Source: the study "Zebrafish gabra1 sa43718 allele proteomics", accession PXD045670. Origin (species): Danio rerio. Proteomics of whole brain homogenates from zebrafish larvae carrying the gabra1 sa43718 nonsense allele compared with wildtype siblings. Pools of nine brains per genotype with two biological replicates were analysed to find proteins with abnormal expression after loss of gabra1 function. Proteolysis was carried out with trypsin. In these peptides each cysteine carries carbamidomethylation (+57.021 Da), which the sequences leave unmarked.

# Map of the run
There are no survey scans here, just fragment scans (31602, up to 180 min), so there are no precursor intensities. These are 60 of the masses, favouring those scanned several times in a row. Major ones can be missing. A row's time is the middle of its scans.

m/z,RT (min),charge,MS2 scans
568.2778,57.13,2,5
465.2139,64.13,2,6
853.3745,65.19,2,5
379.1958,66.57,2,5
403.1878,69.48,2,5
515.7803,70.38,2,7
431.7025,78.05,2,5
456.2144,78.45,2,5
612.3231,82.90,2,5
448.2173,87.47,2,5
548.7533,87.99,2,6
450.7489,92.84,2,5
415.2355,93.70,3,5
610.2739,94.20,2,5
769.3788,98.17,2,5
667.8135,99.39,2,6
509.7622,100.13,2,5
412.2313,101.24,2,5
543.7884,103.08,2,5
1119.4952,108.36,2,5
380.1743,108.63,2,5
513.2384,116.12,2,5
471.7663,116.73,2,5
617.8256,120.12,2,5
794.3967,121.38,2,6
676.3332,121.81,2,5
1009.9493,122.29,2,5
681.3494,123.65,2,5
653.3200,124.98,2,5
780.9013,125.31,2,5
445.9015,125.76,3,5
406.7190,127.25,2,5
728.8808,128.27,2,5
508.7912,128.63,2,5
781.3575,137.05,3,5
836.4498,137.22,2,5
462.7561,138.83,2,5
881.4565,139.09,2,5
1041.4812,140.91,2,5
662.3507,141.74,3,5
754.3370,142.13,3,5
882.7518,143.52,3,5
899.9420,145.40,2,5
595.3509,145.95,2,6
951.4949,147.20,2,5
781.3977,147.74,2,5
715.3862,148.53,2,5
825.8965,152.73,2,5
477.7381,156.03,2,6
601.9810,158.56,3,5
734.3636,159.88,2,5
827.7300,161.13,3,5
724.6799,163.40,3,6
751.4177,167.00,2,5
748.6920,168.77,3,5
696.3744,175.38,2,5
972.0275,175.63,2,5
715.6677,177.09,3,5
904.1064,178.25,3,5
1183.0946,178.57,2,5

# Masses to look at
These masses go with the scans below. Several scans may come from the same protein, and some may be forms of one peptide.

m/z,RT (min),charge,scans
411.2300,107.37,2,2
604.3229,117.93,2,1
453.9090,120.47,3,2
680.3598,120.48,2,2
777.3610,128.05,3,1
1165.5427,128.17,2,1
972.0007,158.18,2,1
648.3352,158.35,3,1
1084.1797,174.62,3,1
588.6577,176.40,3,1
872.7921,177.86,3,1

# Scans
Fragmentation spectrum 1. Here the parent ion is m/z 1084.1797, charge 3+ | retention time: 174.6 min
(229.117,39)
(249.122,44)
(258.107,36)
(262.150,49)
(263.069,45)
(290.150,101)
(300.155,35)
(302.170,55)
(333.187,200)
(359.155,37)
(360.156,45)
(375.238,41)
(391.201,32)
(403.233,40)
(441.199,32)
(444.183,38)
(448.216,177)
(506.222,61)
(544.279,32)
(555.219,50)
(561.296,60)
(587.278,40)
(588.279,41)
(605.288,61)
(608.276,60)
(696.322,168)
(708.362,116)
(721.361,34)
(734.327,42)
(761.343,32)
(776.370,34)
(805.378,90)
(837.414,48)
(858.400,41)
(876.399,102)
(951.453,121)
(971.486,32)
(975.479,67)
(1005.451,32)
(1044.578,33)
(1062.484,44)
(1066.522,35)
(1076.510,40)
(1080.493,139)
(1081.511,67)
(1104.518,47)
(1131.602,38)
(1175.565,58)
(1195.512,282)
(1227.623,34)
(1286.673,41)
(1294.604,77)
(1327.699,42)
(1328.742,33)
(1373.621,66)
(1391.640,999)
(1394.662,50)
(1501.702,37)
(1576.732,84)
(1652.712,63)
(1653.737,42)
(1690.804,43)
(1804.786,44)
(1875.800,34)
What each peak is: 262.150 y2 +SR, 333.187 y3 +A, 448.216 y4 +D, 561.296 y5 +I, 708.362 y6 +F, 837.414 y7 +E, 951.453 y8 +N, 1080.493 y9 +E, 1195.512 y10 +D, 1294.604 y11 +V, 1391.640 y12 +P, 696.322 y12²⁺, 1576.732 y14 +GQ, 1804.786 y16 +NN, 1501.702 y28²⁺, 249.122 b2 +FT, 506.222 b4 +EQ, 605.288 b5 +V, 734.327 b6 +E, 805.378 b7 +A, 876.399 b8 +A, 975.479 b9 +V, 1104.518 b10 +E, 1175.565 b11 +A, 544.279 y5-NH3, 1062.484 y9-H2O, 1373.621 y12-H2O, 360.156 b3-H2O, 587.278 b5-H2O, 858.400 b8-H2O, 229.117 int. VE, 258.107 int. EQ, 300.155 int. VEA, 359.155 int. TEQ, 441.199 int. PVDE
Top hit: FTEQVEAAVEALSANNGQPVDENEFIDASR (99%)

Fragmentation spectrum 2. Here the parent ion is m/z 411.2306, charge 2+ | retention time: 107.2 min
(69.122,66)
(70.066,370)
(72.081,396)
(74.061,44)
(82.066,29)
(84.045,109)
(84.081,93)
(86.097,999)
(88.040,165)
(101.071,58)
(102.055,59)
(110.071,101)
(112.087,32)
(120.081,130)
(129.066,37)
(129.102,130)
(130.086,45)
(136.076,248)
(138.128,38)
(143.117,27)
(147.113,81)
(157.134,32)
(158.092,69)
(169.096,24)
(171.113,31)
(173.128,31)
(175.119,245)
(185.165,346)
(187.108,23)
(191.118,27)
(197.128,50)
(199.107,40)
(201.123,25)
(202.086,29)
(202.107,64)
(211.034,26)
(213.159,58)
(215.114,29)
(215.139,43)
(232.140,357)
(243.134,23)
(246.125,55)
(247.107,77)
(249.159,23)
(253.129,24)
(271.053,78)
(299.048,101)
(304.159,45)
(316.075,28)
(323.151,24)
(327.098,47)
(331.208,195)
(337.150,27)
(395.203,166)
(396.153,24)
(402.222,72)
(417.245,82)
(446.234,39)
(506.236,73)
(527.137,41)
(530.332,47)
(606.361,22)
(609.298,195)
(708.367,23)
What each peak is: 175.119 y1 +R, 331.208 y3 +GV, 446.234 y4 +D, 609.298 y5 +Y, 708.367 y6 +V, 213.159 b2 +LV, 158.092 y1-NH3, 185.165 a2, 402.222 precursor-H2O²⁺, 72.081 V immonium, 86.097 L/I immonium, 88.040 D immonium, 112.087 R-NH3 immonium, 136.076 Y immonium
Top hit: LVYDGVR (98%)

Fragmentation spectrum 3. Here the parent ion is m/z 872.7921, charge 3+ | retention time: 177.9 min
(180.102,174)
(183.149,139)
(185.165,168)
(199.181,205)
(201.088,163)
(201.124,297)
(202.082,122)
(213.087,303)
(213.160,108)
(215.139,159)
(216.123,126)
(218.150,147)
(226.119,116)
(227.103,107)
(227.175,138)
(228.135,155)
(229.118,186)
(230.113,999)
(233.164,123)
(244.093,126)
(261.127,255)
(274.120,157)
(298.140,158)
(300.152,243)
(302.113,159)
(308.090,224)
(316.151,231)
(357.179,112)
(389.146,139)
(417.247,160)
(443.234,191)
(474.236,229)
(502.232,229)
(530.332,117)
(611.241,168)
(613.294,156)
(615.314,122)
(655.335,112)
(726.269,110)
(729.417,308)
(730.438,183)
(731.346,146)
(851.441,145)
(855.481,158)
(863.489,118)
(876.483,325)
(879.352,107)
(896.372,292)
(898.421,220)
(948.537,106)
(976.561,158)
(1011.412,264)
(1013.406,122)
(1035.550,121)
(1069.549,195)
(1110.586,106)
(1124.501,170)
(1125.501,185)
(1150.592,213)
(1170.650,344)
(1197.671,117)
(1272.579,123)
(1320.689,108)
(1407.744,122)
What each peak is: 218.150 y2 +AK, 417.247 y4 +QA, 530.332 y5 +I, 730.438 y7 +SL, 948.537 y9 +AM(+15.99), 1035.550 y10 +S, 1150.592 y11 +D, 1320.689 y13 +GL, 201.088 b2 +AE, 300.152 b3 +V, 655.335 b6 +QNL, 898.421 b9 +GGE, 1110.586 b11 +LV, 201.124 y2-NH3
Top hit: AEVQNLGGELVVSGLDSAM(+15.99)SLIQAAK (99%)

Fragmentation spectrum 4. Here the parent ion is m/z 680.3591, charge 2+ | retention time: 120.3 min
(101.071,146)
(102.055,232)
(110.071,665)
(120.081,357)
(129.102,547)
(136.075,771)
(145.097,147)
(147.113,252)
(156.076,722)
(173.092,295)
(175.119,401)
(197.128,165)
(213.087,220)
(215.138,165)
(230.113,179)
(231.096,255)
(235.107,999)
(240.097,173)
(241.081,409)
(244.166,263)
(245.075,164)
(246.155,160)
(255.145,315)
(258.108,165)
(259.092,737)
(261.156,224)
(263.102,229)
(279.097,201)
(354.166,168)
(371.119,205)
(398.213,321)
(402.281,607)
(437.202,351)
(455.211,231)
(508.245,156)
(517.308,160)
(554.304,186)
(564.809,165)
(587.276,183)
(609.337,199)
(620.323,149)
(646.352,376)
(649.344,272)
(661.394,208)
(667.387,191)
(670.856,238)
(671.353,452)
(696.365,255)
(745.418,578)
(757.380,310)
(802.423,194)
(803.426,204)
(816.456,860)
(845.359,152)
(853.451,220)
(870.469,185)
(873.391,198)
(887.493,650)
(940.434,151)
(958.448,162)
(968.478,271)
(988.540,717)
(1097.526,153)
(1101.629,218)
What each peak is: 147.113 y1 +K, 402.281 y3 +VR, 517.308 y4 +D, 646.352 y5 +E, 745.418 y6 +V, 816.456 y7 +A, 887.493 y8 +A, 988.540 y9 +T, 1101.629 y10 +L, 259.092 b2 +EE, 129.102 y1-H2O, 870.469 y8-NH3, 241.081 b2-H2O, 354.166 b3-H2O, 455.211 b4-H2O, 102.055 a1, 231.096 a2, 671.353 precursor-H2O²⁺
Top hit: EELTAAVEDVRK (99%)

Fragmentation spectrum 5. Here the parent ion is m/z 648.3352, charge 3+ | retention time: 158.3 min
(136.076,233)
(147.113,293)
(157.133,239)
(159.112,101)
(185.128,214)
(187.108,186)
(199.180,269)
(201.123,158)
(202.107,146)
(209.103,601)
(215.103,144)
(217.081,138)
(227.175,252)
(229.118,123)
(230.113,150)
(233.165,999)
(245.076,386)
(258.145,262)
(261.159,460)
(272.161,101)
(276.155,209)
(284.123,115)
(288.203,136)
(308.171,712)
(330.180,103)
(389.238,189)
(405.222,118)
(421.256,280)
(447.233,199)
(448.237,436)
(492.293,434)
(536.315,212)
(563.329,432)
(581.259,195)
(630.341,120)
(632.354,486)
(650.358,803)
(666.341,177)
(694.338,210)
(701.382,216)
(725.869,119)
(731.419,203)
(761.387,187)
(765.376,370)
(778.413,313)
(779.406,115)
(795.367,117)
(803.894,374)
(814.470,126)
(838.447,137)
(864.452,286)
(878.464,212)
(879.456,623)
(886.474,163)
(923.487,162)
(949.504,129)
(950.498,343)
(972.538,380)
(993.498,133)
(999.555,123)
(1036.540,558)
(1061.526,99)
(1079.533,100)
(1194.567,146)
What each peak is: 147.113 y1 +K, 276.155 y2 +E, 389.238 y3 +L, 778.413 y6 +QNF, 879.456 y7 +T, 950.498 y8 +A, 1079.533 y9 +E, 1194.567 y10 +D, 209.103 b2 +AH, 308.171 b3 +V, 421.256 b4 +L, 492.293 b5 +A, 563.329 b6 +A, 650.358 b7 +S, 864.452 b9 +VD, 993.498 b10 +E, 258.145 y2-H2O, 761.387 y6-NH3, 1061.526 y9-H2O, 632.354 b7-H2O, 731.419 b8-H2O, 157.133 int. LA-CO, 159.112 int. SV-CO, 185.128 int. LA, 187.108 int. SV, 215.103 int. VD, 217.081 int. DE-CO, 230.113 int. TQ, 233.165 int. FL-CO, 245.076 int. DE, 261.159 int. FL
Top hit: AHVLAASVDEATQNFLEK (99%)

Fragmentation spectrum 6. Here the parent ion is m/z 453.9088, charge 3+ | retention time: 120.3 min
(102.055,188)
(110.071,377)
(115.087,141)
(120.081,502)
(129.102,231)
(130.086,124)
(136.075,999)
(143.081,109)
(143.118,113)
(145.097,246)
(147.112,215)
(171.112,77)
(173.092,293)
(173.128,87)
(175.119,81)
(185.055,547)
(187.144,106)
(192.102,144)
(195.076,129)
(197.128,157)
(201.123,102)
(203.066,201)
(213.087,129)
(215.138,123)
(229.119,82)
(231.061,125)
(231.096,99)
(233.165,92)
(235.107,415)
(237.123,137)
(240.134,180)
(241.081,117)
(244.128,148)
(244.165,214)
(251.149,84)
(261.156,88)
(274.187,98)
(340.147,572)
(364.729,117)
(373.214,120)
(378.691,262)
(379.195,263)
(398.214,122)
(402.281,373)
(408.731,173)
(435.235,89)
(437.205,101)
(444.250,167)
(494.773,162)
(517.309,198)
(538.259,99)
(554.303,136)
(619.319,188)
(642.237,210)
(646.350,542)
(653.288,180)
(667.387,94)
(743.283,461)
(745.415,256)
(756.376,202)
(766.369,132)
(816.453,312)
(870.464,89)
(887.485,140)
Same neutral mass as scan 4, at another charge and at about the same time. Shared peaks include that scan's y1, y3, y4, y5, y6, y7 and y8.
What each peak is: 147.112 y1 +K, 402.281 y3 +VR, 517.309 y4 +D, 646.350 y5 +E, 745.415 y6 +V, 373.214 y6²⁺, 816.453 y7 +A, 408.731 y7²⁺, 887.485 y8 +A, 444.250 y8²⁺, 494.773 y9²⁺ +T, 129.102 y1-H2O, 130.086 y1-NH3, 870.464 y8-NH3, 241.081 b2-H2O, 102.055 a1, 231.096 a2, 244.128 int. TAA
Top hit: EELTAAVEDVRK (99%)

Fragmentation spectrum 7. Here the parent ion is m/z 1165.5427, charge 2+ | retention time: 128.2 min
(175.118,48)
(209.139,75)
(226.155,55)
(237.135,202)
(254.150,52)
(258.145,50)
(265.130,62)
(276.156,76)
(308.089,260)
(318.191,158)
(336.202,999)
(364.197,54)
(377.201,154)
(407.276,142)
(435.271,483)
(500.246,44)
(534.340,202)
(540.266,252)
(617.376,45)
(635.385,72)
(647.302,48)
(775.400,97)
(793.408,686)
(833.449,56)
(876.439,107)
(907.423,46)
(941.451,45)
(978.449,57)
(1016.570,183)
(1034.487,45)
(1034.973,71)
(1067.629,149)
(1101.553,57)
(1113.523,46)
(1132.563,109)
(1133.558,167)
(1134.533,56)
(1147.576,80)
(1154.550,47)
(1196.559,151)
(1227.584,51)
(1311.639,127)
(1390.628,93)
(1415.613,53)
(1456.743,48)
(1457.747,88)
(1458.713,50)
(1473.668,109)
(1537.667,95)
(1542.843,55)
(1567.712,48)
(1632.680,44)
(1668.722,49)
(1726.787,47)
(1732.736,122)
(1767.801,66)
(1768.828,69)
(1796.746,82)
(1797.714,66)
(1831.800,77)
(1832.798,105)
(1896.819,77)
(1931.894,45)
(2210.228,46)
What each peak is: 276.156 y2 +EK, 377.201 y3 +T, 540.266 y4 +Y, 793.408 y7 +PGV, 1796.746 y15, 336.202 b3 +VVH, 435.271 b4 +V, 534.340 b5 +V, 635.385 b6 +T, 1113.523 b10, 1390.628 b12 +NY, 1537.667 b13 +M(+15.99), 258.145 y2-H2O, 775.400 y7-H2O, 876.439 y8-CH4SO, 1415.613 y12-CH4SO, 1732.736 y15-CH4SO, 1831.800 y16-CH4SO, 318.191 b3-H2O, 617.376 b6-H2O, 833.449 b8-H2O, 1473.668 b13-CH4SO, 407.276 a4, 209.139 int. VH-CO, 237.135 int. VH, 254.150 int. PGV, 647.302 int. PGVYTE, 1832.798 y16-CH4SO iso1
Top hit: VVHVVTSEM(+15.99)DNYM(+15.99)PGVYTEK (99%)

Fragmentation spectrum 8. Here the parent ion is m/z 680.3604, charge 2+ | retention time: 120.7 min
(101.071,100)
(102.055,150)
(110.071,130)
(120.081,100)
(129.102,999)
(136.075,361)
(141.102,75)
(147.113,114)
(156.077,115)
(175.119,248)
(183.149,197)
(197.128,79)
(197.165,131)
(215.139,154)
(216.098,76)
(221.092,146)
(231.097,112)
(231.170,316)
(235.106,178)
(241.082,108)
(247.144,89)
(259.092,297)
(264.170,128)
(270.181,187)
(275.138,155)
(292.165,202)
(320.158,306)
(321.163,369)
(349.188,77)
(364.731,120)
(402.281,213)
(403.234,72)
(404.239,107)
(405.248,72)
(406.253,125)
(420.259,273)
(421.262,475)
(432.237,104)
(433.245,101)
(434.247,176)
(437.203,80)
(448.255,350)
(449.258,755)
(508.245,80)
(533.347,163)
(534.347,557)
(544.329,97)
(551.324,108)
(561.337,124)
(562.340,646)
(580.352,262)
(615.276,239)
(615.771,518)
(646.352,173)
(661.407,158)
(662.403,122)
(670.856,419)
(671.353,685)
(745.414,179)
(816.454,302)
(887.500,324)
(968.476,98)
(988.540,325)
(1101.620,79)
The same neutral mass as scan 6, at another charge and at about the same time. The peaks in common include that scan's y1, y3, y5, y6, y7 and y8.
What each peak is: 147.113 y1 +K, 402.281 y3 +VR, 646.352 y5 +ED, 745.414 y6 +V, 816.454 y7 +A, 887.500 y8 +A, 988.540 y9 +T, 1101.620 y10 +L, 551.324 y10²⁺, 259.092 b2 +EE, 129.102 y1-H2O, 241.082 b2-H2O, 102.055 a1, 231.097 a2, 671.353 precursor-H2O²⁺
Top hit: EELTAAVEDVRK (99%)

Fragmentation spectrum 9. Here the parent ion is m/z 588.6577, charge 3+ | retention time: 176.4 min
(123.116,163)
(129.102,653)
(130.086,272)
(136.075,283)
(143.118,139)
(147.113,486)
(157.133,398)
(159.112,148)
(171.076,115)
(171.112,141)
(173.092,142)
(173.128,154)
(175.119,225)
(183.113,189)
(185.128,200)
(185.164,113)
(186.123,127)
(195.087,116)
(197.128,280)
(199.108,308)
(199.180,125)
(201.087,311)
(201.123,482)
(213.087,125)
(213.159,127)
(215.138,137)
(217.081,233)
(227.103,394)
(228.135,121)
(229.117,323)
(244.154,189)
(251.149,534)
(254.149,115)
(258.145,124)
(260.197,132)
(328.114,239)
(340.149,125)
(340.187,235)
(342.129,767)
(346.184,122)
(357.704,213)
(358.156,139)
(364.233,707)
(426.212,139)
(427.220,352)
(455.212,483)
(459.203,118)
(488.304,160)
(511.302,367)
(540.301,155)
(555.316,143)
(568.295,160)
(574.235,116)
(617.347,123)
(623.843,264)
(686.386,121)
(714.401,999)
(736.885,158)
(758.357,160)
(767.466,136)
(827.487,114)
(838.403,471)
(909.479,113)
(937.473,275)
What each peak is: 147.113 y1 +K, 260.197 y2 +L, 488.304 y4 +DI, 617.347 y5 +E, 714.401 y6 +P, 357.704 y6²⁺, 827.487 y7 +L, 251.149 b2 +LH, 364.233 b3 +L, 511.302 b4 +F, 838.403 b7 +PDD, 937.473 b8 +V, 129.102 y1-H2O, 130.086 y1-NH3, 909.479 a8, 328.114 int. PDD, 340.187 int. LPE, 342.129 int. PED, 455.212 int. LPED, 568.295 int. PEDIL
Top hit: LHLFPDDVLPEDILK (99%)

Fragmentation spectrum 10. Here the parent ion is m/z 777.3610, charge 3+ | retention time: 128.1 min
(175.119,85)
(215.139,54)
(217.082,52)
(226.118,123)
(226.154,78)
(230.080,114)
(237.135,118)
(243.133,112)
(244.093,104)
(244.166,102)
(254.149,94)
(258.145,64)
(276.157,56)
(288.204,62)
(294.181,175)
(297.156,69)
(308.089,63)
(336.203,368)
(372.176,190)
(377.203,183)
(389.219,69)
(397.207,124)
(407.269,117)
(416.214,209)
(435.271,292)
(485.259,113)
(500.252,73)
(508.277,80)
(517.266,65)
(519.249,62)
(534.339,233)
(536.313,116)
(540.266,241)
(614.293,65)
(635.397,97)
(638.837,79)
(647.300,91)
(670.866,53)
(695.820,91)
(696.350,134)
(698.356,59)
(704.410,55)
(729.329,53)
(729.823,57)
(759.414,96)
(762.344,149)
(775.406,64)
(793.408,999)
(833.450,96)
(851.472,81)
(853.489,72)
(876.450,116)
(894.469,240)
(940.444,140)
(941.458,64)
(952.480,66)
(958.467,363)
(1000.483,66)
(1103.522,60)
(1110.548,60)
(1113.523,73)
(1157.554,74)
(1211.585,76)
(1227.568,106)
Same neutral mass as scan 7, in a different charge state and at about the same time. Shared peaks include that scan's b3, b4, b5, b10, y2, y3, y4 and y7.
What each peak is: 276.157 y2 +EK, 377.203 y3 +T, 540.266 y4 +Y, 696.350 y6 +GV, 793.408 y7 +P, 397.207 y7²⁺, 940.444 y8 +M(+15.99), 336.203 b3 +VVH, 435.271 b4 +V, 534.339 b5 +V, 1113.523 b10, 1227.568 b11 +N, 695.820 b12²⁺ +Y, 258.145 y2-H2O, 876.450 y8-CH4SO, 704.410 b7-H2O, 833.450 b8-H2O, 217.082 int. SE, 237.135 int. VH, 254.149 int. PGV, 647.300 int. PGVYTE
Top hit: VVHVVTSEM(+15.99)DNYM(+15.99)PGVYTEK (99%)

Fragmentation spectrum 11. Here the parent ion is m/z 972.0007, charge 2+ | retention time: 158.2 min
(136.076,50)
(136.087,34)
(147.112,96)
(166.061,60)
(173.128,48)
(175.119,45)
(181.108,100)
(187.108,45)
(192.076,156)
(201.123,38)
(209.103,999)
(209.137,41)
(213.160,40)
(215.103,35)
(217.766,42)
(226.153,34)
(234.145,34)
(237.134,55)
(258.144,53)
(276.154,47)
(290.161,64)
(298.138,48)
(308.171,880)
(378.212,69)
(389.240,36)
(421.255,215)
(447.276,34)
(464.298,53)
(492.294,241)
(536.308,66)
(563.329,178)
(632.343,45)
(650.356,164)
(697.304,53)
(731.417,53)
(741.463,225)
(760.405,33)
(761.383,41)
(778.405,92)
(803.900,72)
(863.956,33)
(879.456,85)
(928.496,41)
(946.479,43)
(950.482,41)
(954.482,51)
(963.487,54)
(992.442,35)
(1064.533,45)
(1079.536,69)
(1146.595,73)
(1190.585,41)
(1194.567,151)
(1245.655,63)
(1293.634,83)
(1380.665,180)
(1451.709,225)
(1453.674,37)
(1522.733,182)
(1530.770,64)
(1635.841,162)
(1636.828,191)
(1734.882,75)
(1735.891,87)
The same neutral mass as scan 5, in a different charge state and at about the same time. The peaks in common include that scan's y1, y2, y3, y6, y7, y8, y9 and y10.
What each peak is: 147.112 y1 +K, 276.154 y2 +E, 389.240 y3 +L, 536.308 y4 +F, 778.405 y6 +QN, 879.456 y7 +T, 950.482 y8 +A, 1079.536 y9 +E, 1194.567 y10 +D, 1380.665 y12 +SV, 1451.709 y13 +A, 1522.733 y14 +A, 1635.841 y15 +L, 1734.882 y16 +V, 209.103 b2 +AH, 308.171 b3 +V, 421.255 b4 +L, 492.294 b5 +A, 563.329 b6 +A, 650.356 b7 +S, 1064.533 b11, 1293.634 b13 +TQ, 258.144 y2-H2O, 760.405 y6-H2O, 761.383 y6-NH3, 290.161 b3-H2O, 632.343 b7-H2O, 731.417 b8-H2O, 181.108 a2, 464.298 a5, 963.487 precursor-NH3²⁺, 187.108 int. SV, 213.160 int. VL, 215.103 int. VD, 237.134 int. HV, 1735.891 y16 iso1
Top hit: AHVLAASVDEATQNFLEK (99%)

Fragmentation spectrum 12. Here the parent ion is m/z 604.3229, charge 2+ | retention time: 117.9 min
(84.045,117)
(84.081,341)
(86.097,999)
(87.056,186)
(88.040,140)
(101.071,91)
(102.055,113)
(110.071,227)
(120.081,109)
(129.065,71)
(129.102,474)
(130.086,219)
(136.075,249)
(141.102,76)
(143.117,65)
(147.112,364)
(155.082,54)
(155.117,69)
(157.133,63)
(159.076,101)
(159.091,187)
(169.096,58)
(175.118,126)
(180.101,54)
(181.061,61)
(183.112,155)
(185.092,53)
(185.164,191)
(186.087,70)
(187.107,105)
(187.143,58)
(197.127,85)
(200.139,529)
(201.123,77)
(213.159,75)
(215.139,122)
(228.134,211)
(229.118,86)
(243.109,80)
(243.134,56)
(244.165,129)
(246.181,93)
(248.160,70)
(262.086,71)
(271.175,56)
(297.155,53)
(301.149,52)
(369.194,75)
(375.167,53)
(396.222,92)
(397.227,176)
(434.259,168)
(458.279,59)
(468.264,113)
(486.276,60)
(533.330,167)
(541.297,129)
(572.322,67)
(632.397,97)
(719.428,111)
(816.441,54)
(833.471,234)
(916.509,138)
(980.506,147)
What each peak is: 147.112 y1 +K, 246.181 y2 +V, 434.259 y4 +ST, 533.330 y5 +V, 632.397 y6 +V, 719.428 y7 +S, 833.471 y8 +N, 980.506 y9 +M(+15.99), 228.134 b2 +NL, 375.167 b3 +M(+15.99), 129.102 y1-H2O, 130.086 y1-NH3, 816.441 y8-NH3, 916.509 y9-CH4SO, 87.056 a1, 200.139 a2, 572.322 precursor-CH4SO²⁺, 169.096 int. SV-H2O, 183.112 int. TV-H2O, 187.107 int. SV, 201.123 int. TV, 262.086 int. M(+15.99)N, 301.149 int. NSV, 84.081 K-NH3 immonium, 86.097 L/I immonium
Top hit: NLM(+15.99)NSVVSTVK (99%)

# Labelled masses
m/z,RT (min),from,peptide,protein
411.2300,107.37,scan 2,LVYDGVR,ctnna1 (or a close relative)
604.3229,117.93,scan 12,NLM(+15.99)NSVVSTVK,ctnna1
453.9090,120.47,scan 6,EELTAAVEDVRK,ctnna1
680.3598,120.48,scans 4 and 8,EELTAAVEDVRK,ctnna1
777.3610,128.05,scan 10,VVHVVTSEM(+15.99)DNYM(+15.99)PGVYTEK,ctnna1
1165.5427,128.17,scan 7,VVHVVTSEM(+15.99)DNYM(+15.99)PGVYTEK,ctnna1
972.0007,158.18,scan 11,AHVLAASVDEATQNFLEK,ctnna1
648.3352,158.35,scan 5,AHVLAASVDEATQNFLEK,ctnna1
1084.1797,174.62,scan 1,FTEQVEAAVEALSANNGQPVDENEFIDASR,ctnna1
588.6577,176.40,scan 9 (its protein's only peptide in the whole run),LHLFPDDVLPEDILK,mrpl13 (rests on one peptide)
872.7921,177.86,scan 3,AEVQNLGGELVVSGLDSAM(+15.99)SLIQAAK,ctnna1

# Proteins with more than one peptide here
- Scans 1, 2, 3, 4, 5, 6, 7, 8, 10, 11 and 12: 7 peptides of Catenin alpha-1 (ctnna1, Q9PVF8). These scans cover residues 58-75, 88-99, 552-571, 587-623 and 798-834 of its 907 residues. 1 of the peptides could also come from a close relative.